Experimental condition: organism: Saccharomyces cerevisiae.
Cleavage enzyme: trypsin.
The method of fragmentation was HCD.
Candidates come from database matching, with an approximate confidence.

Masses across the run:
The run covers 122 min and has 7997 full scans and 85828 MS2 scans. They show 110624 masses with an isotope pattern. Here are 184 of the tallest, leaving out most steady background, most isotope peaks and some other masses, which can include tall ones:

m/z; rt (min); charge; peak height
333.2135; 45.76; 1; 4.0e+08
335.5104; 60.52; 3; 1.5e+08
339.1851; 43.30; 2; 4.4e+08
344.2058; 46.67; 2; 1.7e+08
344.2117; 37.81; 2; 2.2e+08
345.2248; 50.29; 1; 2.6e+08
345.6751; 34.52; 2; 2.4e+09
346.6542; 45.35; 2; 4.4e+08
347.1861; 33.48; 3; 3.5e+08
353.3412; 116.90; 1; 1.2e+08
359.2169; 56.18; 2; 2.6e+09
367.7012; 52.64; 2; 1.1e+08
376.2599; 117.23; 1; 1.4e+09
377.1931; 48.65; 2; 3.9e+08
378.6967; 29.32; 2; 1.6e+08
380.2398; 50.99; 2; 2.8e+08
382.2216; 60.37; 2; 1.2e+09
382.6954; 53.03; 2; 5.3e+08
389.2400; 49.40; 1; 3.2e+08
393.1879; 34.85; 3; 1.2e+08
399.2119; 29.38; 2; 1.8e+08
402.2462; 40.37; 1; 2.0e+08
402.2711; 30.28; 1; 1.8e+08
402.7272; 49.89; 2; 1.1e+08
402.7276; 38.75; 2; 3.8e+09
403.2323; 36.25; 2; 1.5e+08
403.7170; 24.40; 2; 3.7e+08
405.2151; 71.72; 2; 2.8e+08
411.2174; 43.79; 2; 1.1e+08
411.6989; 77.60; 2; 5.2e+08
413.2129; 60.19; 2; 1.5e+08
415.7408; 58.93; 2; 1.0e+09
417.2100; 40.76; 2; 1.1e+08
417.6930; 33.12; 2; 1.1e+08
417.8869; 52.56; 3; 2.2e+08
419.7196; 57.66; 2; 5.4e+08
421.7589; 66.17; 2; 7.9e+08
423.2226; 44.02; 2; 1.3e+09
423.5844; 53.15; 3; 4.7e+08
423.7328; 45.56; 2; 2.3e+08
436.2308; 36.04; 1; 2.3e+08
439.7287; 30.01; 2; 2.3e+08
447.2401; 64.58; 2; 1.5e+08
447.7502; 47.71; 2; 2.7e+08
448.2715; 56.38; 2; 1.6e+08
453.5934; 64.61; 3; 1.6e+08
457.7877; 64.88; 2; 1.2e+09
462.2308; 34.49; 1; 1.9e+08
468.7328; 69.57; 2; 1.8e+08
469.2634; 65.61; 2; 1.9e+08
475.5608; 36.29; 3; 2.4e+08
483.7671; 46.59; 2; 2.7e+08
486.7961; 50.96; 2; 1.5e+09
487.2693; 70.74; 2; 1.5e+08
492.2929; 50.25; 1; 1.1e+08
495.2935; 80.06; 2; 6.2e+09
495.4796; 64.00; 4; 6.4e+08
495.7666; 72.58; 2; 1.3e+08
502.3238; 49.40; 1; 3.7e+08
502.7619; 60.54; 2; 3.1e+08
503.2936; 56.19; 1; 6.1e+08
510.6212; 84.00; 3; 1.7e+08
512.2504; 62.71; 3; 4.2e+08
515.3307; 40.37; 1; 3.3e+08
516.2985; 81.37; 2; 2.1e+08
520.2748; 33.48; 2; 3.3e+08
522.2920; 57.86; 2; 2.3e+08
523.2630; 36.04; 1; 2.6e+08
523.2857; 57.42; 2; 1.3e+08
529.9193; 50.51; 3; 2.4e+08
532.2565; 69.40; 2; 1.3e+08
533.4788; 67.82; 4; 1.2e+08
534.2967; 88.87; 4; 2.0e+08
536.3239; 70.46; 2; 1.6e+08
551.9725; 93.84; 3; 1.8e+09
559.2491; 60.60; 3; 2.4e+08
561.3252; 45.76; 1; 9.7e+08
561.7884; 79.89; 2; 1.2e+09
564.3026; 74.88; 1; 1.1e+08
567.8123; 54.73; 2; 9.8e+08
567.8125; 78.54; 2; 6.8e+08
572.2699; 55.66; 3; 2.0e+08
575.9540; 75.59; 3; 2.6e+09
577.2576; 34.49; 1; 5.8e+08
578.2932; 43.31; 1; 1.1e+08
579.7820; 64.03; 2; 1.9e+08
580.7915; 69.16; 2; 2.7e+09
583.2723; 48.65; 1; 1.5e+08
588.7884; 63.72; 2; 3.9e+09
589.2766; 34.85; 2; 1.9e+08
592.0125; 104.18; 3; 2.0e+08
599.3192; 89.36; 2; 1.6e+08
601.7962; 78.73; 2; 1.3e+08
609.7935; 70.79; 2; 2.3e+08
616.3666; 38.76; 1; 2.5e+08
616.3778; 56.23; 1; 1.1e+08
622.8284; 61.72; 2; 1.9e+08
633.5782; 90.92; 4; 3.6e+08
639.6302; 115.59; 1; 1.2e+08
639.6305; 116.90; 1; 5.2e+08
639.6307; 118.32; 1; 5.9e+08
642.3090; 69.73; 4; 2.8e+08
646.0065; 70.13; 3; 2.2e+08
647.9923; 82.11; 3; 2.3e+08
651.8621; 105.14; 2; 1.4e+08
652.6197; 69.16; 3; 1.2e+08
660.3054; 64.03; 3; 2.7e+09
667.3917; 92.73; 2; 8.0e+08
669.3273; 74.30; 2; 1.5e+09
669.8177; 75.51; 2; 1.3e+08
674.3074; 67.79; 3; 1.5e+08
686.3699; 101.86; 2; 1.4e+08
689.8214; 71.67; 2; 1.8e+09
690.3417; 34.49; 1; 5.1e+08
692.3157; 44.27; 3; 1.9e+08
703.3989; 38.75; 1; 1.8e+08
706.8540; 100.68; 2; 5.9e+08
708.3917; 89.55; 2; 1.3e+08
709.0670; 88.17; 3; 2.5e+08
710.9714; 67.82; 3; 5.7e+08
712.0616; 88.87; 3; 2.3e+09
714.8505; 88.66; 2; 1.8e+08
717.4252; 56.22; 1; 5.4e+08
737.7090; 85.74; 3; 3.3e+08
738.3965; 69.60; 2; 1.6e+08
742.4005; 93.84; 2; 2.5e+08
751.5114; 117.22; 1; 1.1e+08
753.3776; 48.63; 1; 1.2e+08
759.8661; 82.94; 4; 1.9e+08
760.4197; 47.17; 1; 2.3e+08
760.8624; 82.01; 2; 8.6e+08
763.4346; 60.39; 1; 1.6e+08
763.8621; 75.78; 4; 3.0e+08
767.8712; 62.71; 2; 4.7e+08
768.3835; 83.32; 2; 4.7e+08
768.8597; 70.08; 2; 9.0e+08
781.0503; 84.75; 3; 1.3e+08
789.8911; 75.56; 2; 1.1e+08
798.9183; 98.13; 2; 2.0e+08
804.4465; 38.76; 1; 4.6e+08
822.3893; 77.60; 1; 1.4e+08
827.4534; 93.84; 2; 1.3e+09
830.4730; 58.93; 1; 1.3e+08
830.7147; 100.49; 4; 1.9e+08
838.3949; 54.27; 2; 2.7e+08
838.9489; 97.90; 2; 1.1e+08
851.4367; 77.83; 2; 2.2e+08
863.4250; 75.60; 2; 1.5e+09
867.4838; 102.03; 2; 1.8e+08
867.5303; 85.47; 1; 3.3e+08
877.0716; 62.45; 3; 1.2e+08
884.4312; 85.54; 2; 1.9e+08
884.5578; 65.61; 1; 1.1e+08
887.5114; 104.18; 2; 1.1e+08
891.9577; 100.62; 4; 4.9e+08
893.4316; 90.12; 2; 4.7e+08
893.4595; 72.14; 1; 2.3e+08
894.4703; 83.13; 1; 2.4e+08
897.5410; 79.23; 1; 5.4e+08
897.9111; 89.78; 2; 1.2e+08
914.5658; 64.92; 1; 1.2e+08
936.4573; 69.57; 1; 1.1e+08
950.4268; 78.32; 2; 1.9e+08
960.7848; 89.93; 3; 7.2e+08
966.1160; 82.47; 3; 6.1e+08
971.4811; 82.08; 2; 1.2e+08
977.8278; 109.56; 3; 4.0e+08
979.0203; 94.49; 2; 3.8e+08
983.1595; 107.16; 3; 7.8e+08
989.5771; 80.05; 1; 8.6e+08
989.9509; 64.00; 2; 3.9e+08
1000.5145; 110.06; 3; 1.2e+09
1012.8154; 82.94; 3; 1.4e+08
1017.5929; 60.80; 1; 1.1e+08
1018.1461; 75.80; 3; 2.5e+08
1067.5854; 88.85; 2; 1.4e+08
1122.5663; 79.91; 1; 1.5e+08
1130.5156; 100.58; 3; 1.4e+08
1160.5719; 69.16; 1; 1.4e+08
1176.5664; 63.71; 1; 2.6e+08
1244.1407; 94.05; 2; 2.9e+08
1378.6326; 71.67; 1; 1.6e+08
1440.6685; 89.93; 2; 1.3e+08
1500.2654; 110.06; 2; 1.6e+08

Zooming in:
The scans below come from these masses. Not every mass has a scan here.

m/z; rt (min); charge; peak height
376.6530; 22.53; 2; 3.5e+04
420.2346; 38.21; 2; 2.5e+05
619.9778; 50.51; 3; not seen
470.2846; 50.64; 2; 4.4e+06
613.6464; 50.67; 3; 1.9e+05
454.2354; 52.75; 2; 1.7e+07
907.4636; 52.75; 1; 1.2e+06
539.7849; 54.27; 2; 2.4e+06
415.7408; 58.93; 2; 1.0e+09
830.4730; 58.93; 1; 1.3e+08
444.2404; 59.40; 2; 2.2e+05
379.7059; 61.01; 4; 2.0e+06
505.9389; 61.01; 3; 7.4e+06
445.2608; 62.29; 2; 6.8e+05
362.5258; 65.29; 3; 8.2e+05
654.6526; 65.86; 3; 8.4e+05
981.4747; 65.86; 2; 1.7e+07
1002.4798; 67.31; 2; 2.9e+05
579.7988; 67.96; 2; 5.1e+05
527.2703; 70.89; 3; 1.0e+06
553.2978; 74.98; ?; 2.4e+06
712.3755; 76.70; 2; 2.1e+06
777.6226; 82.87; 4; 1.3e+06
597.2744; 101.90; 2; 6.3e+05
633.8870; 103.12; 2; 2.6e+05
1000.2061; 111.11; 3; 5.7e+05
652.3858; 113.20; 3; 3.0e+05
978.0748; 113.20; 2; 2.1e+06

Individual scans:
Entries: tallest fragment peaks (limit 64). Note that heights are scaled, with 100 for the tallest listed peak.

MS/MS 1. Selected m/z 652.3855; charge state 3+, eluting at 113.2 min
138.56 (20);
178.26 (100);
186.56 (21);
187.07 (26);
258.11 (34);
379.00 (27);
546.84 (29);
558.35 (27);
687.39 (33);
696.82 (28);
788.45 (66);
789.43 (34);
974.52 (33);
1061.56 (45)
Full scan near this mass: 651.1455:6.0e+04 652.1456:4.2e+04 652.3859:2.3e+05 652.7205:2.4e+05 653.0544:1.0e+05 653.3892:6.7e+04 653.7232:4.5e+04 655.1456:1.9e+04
Interpreted peaks:
  187.07 b2
  258.11 b3
  558.35 y5
  687.39 y6
  788.45 y7
  1061.56 y10
Peptide: GEALLVVLVSSVTEANIIK (90%)

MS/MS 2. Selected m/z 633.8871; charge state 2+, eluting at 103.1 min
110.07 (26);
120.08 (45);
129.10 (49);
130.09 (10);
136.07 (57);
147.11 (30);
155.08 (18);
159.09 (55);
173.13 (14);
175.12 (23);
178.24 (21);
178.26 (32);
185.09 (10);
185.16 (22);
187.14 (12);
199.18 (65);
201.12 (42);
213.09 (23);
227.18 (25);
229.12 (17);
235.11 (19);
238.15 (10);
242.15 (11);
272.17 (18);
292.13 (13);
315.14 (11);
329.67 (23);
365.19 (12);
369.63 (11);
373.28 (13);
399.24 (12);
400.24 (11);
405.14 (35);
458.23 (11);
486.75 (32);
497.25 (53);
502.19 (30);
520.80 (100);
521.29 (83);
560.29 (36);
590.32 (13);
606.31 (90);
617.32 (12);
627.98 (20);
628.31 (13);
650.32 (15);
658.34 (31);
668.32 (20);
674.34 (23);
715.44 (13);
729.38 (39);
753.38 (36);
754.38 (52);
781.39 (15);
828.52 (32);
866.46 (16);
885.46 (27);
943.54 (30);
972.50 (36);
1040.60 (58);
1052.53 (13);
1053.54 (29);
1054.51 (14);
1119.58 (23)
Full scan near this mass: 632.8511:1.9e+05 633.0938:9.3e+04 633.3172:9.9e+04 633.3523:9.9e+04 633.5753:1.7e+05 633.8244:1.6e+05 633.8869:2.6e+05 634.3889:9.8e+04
Interpreted peaks:
  129.10 y1-H2O
  130.09 y1-NH3
  147.11 y1
  199.18 a2
  227.18 b2
  373.28 y3
  520.80 y9(2+)
  668.32 internal PDLNLD
  715.44 y6
  828.52 y7
  943.54 y8
  1040.60 y9
Peptide: ILPDLNLDIIK (99%)

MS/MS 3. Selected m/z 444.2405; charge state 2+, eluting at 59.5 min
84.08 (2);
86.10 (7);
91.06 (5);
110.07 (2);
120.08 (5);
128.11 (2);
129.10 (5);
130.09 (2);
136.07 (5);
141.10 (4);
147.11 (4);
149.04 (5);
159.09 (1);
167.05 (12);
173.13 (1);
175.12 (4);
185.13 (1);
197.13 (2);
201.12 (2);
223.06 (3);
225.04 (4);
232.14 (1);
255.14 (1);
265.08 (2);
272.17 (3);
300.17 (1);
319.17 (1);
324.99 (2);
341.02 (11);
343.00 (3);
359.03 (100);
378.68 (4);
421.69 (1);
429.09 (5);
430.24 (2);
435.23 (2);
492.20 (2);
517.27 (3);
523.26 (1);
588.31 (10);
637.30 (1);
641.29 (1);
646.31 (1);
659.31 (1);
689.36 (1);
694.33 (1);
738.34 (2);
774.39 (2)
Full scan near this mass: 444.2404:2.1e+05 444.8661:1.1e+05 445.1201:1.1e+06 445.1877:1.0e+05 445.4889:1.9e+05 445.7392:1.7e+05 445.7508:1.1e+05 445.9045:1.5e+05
Interpreted peaks:
  86.10 imm L/I
  159.09 imm W
  175.12 y1
  255.14 y2-NH3
  272.17 y2
  300.17 b2
  430.24 y4
  435.23 precursor-H2O(2+)
  517.27 y5
  588.31 y6
  774.39 y7
Peptide: IWASGTPR (90%)

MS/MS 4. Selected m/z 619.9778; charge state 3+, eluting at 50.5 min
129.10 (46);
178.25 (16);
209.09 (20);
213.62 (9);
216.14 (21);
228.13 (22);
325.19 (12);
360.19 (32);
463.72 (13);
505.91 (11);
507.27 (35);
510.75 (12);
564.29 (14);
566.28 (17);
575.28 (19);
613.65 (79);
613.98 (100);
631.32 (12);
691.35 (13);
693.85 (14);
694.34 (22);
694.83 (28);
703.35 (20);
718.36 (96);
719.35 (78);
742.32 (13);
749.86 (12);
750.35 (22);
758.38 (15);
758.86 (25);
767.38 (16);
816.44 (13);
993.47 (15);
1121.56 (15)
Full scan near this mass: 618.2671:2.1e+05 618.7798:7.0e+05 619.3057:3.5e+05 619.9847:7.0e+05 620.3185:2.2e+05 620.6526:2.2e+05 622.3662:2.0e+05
Interpreted peaks:
  209.09 b2-NH3
  216.14 internal SK
  228.13 internal VQ
  325.19 b3
  507.27 y5
  566.28 y11-H2O(2+)
  575.28 y11(2+)
  613.98 precursor-H2O(3+)
  691.35 b6-H2O
  694.34 y13-H2O(2+)
  694.83 y13-NH3(2+)
  703.35 y13(2+)
  719.35 y7
  749.86 b13(2+)
  758.38 y14-H2O(2+)
  758.86 y14-NH3(2+)
  767.38 y14(2+)
  993.47 b9-H2O
  1121.56 b10-H2O
Peptide: QPVQQQQSSKPN[+0.9840]FGAGR (80%); QPVQQQQ[+0.9840]SSKPNFGAGR (5%)
The site of the modification is ambiguous.

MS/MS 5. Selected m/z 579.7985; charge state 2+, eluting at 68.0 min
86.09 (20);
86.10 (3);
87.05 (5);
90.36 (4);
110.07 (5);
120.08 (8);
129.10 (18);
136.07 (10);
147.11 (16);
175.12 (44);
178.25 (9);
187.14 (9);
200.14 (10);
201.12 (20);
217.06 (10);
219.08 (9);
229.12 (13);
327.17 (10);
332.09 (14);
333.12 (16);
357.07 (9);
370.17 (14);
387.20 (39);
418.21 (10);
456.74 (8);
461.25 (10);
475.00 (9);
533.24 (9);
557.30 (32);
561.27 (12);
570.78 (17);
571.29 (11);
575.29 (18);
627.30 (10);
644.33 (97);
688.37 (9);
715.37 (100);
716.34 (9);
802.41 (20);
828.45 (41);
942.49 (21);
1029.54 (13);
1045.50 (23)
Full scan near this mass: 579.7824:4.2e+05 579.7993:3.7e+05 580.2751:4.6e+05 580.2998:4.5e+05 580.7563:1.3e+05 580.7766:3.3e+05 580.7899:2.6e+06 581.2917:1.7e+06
Interpreted peaks:
  86.09 imm L/I
  87.05 imm N
  129.10 y1-H2O
  147.11 y1
  201.12 a2
  229.12 b2
  461.25 y3
  570.78 precursor-H2O(2+)
  571.29 precursor-NH3(2+)
  575.29 y4
  688.37 y5
  802.41 y6
  1045.50 y8
Peptide: IDQNLNWQK (99%)

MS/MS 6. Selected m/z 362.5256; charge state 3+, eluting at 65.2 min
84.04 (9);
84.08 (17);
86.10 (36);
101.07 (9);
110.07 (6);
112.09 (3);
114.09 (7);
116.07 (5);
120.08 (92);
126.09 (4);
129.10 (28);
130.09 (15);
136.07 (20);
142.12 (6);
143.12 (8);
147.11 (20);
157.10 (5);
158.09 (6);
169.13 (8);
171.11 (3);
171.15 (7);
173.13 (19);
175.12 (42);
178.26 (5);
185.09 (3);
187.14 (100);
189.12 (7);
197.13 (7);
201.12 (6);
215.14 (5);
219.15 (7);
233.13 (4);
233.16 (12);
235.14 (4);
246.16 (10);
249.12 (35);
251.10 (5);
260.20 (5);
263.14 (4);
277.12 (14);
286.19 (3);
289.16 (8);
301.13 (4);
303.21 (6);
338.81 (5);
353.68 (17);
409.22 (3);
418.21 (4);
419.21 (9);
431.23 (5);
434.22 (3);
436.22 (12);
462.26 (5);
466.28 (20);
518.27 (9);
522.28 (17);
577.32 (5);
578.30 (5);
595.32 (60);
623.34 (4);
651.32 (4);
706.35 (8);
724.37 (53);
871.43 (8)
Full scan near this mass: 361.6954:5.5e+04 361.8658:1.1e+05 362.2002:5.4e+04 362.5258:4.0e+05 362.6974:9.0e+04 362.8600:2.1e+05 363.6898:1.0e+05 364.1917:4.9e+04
Interpreted peaks:
  84.04 imm E-H2O
  84.08 imm K-NH3
  86.10 imm L/I
  112.09 imm R-NH3
  120.08 imm F
  136.07 imm Y
  158.09 y1-NH3
  175.12 y1
  187.14 a2
  197.13 b2-H2O
  215.14 b2
  249.12 internal FE-CO
  277.12 internal FE
  286.19 y2-NH3
  289.16 y4-H2O(2+)
  303.21 y2
  353.68 y5-H2O(2+)
  436.22 y6(2+)
  466.28 y3
  578.30 y4-NH3
  595.32 y4
  706.35 y5-H2O
  724.37 y5
  871.43 y6
Peptide: TIFEEYKR (99%)

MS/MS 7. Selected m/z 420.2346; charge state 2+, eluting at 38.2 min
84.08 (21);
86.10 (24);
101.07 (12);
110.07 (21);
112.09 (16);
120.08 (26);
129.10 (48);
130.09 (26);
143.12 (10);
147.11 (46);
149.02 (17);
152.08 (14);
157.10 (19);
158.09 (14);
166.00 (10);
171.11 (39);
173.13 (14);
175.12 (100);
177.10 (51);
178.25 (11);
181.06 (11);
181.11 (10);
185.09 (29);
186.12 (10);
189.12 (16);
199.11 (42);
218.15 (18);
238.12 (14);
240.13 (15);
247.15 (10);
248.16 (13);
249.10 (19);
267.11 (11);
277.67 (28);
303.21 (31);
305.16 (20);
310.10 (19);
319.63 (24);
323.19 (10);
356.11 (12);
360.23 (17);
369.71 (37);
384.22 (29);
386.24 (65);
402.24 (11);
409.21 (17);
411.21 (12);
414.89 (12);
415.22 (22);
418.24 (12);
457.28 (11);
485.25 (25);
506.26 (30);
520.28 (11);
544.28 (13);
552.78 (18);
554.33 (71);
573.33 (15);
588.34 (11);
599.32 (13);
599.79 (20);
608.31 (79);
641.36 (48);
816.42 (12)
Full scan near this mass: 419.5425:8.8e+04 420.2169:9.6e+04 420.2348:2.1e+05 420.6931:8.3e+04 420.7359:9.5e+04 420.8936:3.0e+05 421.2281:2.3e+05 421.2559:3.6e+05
Interpreted peaks:
  84.08 imm K-NH3
  129.10 y1-H2O
  130.09 y1-NH3
  147.11 y1
  171.11 a2
  199.11 b2
  218.15 y2
  240.13 internal APA
  277.67 y6(2+)
  369.71 y8(2+)
  386.24 y4
  457.28 y5
  554.33 y6
  641.36 y7
Peptide: TPSPAPAAK (99%)

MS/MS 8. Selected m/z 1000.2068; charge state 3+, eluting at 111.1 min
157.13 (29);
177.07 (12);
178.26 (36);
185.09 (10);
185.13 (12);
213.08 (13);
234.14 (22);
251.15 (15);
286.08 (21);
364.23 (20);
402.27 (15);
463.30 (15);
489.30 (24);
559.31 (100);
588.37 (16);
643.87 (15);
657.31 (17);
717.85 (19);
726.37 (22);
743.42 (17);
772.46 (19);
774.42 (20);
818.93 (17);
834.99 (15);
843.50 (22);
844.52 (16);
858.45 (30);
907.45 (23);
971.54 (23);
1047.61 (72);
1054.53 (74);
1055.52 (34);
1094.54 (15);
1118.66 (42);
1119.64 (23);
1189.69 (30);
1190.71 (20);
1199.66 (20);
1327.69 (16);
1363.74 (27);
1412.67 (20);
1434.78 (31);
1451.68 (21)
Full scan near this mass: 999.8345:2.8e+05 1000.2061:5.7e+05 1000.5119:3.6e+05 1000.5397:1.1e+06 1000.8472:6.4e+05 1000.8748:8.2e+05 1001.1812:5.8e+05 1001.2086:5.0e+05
Interpreted peaks:
  251.15 b2
  364.23 b3
  402.27 y4
  463.30 b4
  489.30 y5
  588.37 y6
  717.85 b14-NH3(2+)
  726.37 b14(2+)
  907.45 b8
  1047.61 y11
  1054.53 b9
  1118.66 y12
  1189.69 y13
  1363.74 y15
  1434.78 y16
Peptide: LHIVSENNFPTAAGLASSAAGFAALVSAIAK (90%)
Likely also present: AIDSSQTAGYHVDLTIQDLLDAIPDISK (3+, m/z 1000.51): b2 185.13, y2 234.14, y5 559.31, y7 743.42, y8 858.45, y9 971.54

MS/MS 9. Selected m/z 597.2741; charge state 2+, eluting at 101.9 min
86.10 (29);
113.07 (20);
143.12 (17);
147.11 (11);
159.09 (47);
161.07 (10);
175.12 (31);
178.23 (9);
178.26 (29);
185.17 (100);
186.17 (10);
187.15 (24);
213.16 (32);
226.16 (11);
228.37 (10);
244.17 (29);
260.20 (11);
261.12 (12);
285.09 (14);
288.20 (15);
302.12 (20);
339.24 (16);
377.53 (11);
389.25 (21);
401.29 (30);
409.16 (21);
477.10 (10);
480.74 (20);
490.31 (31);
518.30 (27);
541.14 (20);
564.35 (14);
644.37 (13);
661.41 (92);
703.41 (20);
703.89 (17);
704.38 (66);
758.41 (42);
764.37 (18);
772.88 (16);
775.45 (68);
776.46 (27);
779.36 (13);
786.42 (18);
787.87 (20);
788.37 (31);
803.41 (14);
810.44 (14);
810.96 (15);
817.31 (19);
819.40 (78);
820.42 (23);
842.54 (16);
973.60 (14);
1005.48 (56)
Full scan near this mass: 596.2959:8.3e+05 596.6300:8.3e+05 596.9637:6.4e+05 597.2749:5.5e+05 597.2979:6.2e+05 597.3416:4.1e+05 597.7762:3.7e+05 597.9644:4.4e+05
Interpreted peaks:
  86.10 imm L/I
  159.09 imm W
  161.07 a2
  175.12 y1
  288.20 y2
  389.25 y3
  518.30 y4
  704.38 y5
  819.40 y6
  1005.48 y7
Peptide: GMWDWETLR (99%)

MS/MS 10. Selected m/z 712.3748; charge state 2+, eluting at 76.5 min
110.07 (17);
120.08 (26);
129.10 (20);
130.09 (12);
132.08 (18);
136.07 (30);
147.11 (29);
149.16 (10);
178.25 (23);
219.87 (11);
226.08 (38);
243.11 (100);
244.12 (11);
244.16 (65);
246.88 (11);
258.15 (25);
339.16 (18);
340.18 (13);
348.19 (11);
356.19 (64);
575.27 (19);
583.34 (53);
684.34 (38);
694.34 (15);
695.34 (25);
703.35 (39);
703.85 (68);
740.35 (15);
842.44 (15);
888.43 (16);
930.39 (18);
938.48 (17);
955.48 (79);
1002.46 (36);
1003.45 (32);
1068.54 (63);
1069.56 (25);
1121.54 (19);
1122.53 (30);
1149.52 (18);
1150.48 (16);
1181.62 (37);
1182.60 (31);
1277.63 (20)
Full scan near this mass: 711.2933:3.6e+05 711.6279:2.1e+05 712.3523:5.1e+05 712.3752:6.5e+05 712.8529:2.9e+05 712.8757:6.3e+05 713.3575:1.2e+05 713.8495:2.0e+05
Interpreted peaks:
  129.10 y1-H2O
  130.09 y1-NH3
  147.11 y1
  226.08 b2-NH3
  243.11 b2
  244.16 y2
  339.16 b3-NH3
  356.19 b3
  583.34 y5
  694.34 b6-H2O
  695.34 b6-NH3
  703.85 precursor-NH3(2+)
  955.48 y8
  1068.54 y9
  1181.62 y10
  1277.63 b11
Peptide: NQLINEEPELPK (99%)

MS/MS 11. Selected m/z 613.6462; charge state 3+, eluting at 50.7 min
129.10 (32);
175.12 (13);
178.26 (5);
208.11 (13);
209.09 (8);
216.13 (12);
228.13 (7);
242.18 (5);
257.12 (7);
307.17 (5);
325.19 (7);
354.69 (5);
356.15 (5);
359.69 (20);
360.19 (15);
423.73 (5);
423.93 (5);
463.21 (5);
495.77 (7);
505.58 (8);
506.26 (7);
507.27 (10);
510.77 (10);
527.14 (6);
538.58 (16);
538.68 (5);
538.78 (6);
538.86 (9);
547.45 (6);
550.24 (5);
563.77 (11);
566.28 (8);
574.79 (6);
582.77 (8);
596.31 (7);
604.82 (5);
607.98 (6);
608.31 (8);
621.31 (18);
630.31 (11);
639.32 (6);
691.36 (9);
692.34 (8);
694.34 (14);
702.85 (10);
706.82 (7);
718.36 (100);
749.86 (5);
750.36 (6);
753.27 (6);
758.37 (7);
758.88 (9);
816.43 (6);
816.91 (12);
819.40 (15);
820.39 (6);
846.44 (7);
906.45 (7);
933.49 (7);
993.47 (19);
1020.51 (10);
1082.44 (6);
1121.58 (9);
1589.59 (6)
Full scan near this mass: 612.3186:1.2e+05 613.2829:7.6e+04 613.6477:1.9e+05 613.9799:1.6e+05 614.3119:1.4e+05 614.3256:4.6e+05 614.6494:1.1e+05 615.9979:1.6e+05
Interpreted peaks: -
Peptide: not identified

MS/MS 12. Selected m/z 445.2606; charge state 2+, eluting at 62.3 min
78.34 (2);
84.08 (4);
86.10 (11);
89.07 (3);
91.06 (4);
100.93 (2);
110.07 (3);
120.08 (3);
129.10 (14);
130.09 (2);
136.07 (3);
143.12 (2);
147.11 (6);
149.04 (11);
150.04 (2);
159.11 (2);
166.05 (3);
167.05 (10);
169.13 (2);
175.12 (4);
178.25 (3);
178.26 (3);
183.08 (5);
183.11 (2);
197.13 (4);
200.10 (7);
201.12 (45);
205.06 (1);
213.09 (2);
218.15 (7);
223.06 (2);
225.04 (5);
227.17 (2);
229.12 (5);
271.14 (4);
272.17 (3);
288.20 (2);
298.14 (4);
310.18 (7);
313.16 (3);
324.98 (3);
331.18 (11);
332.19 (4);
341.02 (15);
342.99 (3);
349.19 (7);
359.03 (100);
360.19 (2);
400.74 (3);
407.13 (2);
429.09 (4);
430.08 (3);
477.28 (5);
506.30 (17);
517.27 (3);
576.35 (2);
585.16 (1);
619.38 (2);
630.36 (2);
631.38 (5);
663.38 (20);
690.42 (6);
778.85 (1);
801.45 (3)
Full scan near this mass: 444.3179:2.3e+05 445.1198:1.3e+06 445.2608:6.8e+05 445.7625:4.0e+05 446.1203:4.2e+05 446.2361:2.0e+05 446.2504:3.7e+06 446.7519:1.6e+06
Interpreted peaks:
  84.08 imm K-NH3
  86.10 imm L/I
  129.10 y1-H2O
  130.09 y1-NH3
  136.07 imm Y
  147.11 y1
  183.08 b2-NH3
  200.10 b2
  271.14 b3
  310.18 y2
  506.30 y4
  619.38 y5
  690.42 y6
  801.45 y7-NH3
Peptide: AQAIPVYK (98%)

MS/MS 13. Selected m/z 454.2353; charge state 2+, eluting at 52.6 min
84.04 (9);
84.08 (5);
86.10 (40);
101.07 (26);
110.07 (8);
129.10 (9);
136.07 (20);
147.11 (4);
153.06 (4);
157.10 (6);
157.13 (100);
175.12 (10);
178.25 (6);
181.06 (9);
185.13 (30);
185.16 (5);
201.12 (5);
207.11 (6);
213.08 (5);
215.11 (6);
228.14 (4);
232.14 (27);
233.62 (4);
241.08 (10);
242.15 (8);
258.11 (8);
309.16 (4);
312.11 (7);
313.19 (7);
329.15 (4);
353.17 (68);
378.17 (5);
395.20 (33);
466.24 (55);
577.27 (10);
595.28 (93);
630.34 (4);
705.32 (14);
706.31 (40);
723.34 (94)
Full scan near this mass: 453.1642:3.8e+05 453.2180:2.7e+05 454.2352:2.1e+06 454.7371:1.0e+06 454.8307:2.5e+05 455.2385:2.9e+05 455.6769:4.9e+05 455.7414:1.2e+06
Interpreted peaks:
  84.04 imm E-H2O
  86.10 imm L/I
  101.07 imm Q
  136.07 imm Y
  157.13 a2
  175.12 y1
  185.13 b2
  232.14 y2
  233.62 y4(2+)
  242.15 internal LQ
  258.11 internal QE
  313.19 b3
  353.17 y6-H2O(2+)
  378.17 y3-NH3
  395.20 y3
  466.24 y4
  577.27 y5-H2O
  595.28 y5
  705.32 y6-H2O
  706.31 y6-NH3
  723.34 y6
Peptide: ALQEAYGR (99%)

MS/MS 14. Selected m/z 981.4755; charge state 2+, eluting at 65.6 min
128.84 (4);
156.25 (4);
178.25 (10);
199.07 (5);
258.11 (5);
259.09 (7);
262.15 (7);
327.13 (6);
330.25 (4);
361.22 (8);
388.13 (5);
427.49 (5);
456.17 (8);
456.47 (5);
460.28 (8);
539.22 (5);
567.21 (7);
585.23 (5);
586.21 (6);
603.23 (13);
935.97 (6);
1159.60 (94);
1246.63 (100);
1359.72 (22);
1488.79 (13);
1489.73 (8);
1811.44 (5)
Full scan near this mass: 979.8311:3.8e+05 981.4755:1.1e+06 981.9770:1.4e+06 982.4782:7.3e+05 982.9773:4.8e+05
Interpreted peaks:
  259.09 internal EE
  262.15 y2
  327.13 b4-H2O
  361.22 y3
  388.13 internal EEE
  456.17 b5-H2O
  460.28 y4
  603.23 b6
  1159.60 y11
  1246.63 y12
  1359.72 y13
  1488.79 y14
Peptide: AGSEEEISPNSTSNVVVSR (90%)

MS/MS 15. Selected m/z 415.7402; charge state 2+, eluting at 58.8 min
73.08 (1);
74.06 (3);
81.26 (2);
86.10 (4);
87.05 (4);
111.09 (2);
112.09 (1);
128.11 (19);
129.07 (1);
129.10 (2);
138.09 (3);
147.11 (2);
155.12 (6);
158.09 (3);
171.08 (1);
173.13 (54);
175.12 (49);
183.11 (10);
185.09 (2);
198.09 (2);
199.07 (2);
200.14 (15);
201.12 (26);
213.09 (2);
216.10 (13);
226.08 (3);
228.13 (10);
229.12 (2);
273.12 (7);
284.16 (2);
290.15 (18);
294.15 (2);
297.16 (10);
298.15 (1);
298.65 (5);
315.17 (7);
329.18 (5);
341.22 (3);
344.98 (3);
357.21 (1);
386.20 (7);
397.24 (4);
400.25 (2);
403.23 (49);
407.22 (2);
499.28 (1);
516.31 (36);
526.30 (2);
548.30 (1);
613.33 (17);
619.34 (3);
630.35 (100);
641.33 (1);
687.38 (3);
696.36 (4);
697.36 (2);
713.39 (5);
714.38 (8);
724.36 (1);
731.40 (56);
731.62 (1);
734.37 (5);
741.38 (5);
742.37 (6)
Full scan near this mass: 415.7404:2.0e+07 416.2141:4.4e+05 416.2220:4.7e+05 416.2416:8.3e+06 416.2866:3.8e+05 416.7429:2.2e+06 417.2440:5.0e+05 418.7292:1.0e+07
Interpreted peaks:
  74.06 imm T
  86.10 imm L/I
  87.05 imm N
  112.09 imm R-NH3
  158.09 y1-NH3
  173.13 a2
  175.12 y1
  183.11 b2-H2O
  198.09 internal TN-H2O
  200.14 internal NI-CO
  201.12 b2
  216.10 internal TN
  228.13 internal NI
  273.12 y2-NH3
  290.15 y2
  297.16 b3-H2O
  315.17 b3
  329.18 internal TNI
  341.22 internal NII
  386.20 y3-NH3
  403.23 y3
  407.22 precursor-NH3(2+)
  499.28 y4-NH3
  516.31 y4
  613.33 y5-NH3
  630.35 y5
  713.39 y6-H2O
  714.38 y6-NH3
  731.40 y6
Peptide: VTNIIDR (85%)

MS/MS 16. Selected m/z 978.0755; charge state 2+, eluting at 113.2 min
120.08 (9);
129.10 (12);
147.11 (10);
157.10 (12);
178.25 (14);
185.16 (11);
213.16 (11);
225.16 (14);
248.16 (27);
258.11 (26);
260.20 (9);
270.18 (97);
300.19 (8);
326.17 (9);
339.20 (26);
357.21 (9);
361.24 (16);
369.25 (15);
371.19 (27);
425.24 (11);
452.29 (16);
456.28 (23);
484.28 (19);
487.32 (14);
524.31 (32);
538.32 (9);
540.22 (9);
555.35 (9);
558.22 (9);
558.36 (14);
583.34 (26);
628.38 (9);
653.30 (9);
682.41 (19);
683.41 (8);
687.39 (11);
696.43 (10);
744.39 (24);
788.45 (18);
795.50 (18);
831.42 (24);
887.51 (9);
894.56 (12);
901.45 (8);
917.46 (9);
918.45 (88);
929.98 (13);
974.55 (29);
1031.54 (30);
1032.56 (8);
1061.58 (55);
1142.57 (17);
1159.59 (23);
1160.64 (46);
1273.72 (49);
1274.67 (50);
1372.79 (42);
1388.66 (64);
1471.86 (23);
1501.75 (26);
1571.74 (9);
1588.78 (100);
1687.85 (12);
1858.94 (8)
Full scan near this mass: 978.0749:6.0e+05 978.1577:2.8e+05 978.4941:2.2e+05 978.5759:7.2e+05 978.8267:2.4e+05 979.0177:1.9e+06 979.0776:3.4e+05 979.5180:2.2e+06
The same neutral mass as scan 1, at another charge and at about the same time. The peaks in common include scan 1's b3, y5, y7 and y10.
Interpreted peaks:
  129.10 y1-H2O
  147.11 y1
  258.11 b3
  260.20 y2
  300.19 internal LVS
  371.19 b4
  456.28 a5
  484.28 b5
  487.32 y4
  555.35 a6
  558.36 y5
  583.34 b6
  682.41 b7
  788.45 y7
  795.50 b8
  887.51 y8
  894.56 b9
  974.55 y9
  1061.58 y10
  1160.64 y11
  1273.72 y12
  1372.79 y13
  1471.86 y14
Peptide: GEALLVVLVSSVTEANIIK (99%)

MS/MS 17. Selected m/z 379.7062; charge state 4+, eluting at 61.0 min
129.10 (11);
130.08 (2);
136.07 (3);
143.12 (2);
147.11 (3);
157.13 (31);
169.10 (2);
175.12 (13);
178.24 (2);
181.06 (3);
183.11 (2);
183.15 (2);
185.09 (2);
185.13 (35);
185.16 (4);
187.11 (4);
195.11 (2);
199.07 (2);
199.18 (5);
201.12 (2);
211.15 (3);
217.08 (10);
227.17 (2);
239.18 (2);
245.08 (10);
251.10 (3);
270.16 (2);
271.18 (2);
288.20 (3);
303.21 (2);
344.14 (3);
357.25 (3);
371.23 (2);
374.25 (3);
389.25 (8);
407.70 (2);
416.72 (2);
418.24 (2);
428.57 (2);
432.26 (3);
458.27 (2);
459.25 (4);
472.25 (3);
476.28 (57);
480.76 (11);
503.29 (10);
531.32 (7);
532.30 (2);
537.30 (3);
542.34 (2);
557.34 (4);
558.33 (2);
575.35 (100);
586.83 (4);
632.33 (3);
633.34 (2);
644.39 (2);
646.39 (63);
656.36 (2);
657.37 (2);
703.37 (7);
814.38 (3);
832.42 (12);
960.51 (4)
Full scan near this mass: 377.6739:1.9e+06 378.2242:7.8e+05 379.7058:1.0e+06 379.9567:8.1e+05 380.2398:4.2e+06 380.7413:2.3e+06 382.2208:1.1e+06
Interpreted peaks:
  175.12 y1
  187.11 a2
  303.21 y2
  344.14 b3
  374.25 y3
  407.70 y7-H2O(2+)
  416.72 y7(2+)
  472.25 y8-NH3(2+)
  480.76 y8(2+)
  503.29 y4
  537.30 y9(2+)
  586.83 y10(2+)
  632.33 y5
  703.37 y6
  832.42 y7
  960.51 y8
Peptide: VDEVIKEAEEAKR (99%)

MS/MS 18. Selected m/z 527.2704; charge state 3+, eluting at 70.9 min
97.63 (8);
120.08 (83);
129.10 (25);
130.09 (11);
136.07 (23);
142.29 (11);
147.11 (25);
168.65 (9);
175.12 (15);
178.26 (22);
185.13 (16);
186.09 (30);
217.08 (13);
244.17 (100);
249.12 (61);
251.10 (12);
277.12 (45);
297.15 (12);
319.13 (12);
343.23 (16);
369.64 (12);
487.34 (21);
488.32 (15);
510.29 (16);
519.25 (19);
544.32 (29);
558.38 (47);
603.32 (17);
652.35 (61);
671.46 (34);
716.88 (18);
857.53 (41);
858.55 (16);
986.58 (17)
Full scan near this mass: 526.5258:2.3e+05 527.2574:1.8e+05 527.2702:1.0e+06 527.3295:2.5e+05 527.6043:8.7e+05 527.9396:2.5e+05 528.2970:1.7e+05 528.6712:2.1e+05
Interpreted peaks:
  120.08 imm F
  130.09 y1-NH3
  147.11 y1
  249.12 a2
  277.12 b2
  487.34 y4
  544.32 y10(2+)
  558.38 y5
  652.35 y12(2+)
  671.46 y6
  716.88 y13(2+)
  857.53 y8
  986.58 y9
Peptide: FETDTEGEIAAIRK (99%)

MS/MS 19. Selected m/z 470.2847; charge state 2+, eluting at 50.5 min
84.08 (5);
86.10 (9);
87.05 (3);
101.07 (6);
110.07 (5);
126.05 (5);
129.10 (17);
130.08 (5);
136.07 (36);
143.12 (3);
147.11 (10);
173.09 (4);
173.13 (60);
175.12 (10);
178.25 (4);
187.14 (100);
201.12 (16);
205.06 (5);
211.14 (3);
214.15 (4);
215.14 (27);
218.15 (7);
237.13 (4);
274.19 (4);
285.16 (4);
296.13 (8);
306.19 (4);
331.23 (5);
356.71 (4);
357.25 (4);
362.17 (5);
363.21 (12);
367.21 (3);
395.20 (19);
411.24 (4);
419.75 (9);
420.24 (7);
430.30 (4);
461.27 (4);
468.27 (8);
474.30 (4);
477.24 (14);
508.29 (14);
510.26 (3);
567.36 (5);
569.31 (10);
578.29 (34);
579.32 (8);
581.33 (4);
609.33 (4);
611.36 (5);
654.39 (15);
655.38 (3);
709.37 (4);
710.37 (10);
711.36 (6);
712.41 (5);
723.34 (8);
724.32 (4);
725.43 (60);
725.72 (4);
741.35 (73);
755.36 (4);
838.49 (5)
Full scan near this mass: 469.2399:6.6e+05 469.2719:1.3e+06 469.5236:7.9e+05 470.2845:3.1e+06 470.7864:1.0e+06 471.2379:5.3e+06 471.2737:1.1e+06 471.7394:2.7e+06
Interpreted peaks:
  84.08 imm K-NH3
  86.10 imm L/I
  110.07 imm H
  129.10 y1-H2O
  130.08 y1-NH3
  147.11 y1
  187.14 a2
  201.12 y2-NH3
  215.14 b2
  218.15 y2
  296.13 internal ASH
  331.23 y3
  363.21 y7(2+)
  395.20 internal ASHV
  419.75 y8(2+)
  430.30 y4
  461.27 precursor-H2O(2+)
  510.26 b5
  567.36 y5
  609.33 b6
  654.39 y6
  725.43 y7
  838.49 y8
Peptide: TLASHVIAK (99%)

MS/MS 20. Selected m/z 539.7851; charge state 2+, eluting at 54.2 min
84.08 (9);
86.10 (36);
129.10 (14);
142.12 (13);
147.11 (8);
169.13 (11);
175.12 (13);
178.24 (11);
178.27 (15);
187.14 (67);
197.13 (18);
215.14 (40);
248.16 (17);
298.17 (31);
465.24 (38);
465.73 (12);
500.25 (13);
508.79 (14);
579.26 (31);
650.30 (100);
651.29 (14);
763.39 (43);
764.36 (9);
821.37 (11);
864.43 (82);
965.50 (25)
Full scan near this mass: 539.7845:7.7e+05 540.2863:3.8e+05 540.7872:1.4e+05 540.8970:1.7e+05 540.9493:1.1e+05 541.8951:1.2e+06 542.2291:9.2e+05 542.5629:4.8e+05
Interpreted peaks:
  84.08 imm K-NH3
  86.10 imm L/I
  129.10 y1-H2O
  147.11 y1
  187.14 a2
  197.13 b2-H2O
  215.14 b2
  248.16 y2
  298.17 b3-H2O
  579.26 y5
  650.30 y6
  763.39 y7
  864.43 y8
  965.50 y9
Peptide: LTTIASN[+0.9840]ETK (95%)

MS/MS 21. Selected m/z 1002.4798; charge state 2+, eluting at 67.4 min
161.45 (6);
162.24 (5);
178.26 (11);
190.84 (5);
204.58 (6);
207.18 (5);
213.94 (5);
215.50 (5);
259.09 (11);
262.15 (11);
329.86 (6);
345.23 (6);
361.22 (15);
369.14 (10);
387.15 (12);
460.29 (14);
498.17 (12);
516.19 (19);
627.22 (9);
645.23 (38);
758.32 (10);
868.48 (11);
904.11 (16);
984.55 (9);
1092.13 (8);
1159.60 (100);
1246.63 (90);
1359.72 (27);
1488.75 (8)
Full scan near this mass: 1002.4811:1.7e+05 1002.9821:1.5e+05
Interpreted peaks:
  259.09 internal EE
  262.15 y2
  361.22 y3
  369.14 b4-H2O
  387.15 b4
  460.29 y4
  516.19 b5
  627.22 b6-H2O
  645.23 b6
  758.32 b7
  1159.60 y11
  1246.63 y12
  1359.72 y13
  1488.75 y14
Peptide: [+42.0106]-AGSEEEISPNSTSNVVVSR (35%)

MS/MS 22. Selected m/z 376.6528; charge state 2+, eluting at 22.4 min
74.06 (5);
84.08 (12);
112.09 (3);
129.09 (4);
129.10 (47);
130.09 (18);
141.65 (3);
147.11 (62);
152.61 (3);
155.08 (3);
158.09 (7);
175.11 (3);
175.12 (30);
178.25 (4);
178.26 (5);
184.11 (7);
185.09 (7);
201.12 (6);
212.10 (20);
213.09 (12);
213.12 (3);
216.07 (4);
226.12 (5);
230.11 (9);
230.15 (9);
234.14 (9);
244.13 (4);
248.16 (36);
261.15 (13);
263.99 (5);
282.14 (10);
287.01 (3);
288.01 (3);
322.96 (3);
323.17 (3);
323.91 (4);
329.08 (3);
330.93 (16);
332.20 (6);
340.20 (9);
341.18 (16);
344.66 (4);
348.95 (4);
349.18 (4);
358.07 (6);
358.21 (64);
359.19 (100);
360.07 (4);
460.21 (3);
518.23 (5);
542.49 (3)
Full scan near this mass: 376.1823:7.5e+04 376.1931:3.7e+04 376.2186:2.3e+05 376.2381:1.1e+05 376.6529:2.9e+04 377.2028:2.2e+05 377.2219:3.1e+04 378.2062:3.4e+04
Interpreted peaks: -
Peptide: no confident match

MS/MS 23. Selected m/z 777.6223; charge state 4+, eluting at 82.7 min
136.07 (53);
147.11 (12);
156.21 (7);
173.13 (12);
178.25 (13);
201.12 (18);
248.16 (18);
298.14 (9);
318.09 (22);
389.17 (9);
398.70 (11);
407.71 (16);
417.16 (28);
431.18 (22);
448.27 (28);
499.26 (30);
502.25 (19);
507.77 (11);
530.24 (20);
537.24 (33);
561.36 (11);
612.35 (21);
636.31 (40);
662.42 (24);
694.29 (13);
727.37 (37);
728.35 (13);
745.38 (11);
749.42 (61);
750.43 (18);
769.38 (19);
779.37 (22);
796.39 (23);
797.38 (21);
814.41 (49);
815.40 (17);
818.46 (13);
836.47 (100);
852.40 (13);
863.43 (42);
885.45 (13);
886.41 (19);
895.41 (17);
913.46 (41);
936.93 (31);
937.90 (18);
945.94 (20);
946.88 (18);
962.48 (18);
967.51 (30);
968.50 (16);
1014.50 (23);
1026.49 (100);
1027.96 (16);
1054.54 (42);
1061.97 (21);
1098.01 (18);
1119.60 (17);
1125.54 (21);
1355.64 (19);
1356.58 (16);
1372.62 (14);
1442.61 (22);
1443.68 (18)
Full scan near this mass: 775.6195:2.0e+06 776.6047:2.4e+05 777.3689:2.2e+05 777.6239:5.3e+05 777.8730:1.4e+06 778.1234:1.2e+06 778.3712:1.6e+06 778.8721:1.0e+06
Interpreted peaks: -
Peptide: unknown

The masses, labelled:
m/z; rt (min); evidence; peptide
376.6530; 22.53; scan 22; no label
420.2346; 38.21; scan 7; TPSPAPAAK
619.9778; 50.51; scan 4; QPVQQQQSSKPN[+0.9840]FGAGR (site uncertain)
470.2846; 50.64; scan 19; TLASHVIAK
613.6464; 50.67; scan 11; no label
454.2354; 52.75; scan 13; ALQEAYGR
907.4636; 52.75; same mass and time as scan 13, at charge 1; ALQEAYGR
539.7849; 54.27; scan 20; LTTIASN[+0.9840]ETK
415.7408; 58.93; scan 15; VTNIIDR
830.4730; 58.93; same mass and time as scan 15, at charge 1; VTNIIDR
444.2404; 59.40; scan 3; IWASGTPR
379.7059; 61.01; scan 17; VDEVIKEAEEAKR
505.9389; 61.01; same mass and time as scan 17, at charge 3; VDEVIKEAEEAKR
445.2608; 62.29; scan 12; AQAIPVYK
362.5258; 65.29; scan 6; TIFEEYKR
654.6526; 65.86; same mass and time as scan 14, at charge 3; AGSEEEISPNSTSNVVVSR
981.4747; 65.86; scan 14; AGSEEEISPNSTSNVVVSR
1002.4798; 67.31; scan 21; [+42.0106]-AGSEEEISPNSTSNVVVSR (only a guess)
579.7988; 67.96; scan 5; IDQNLNWQK
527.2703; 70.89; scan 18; FETDTEGEIAAIRK
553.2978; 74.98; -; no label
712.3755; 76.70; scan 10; NQLINEEPELPK
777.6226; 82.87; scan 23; no label
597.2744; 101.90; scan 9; GMWDWETLR
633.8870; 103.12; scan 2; ILPDLNLDIIK
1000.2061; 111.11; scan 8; LHIVSENNFPTAAGLASSAAGFAALVSAIAK
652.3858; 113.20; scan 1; GEALLVVLVSSVTEANIIK
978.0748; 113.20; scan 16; GEALLVVLVSSVTEANIIK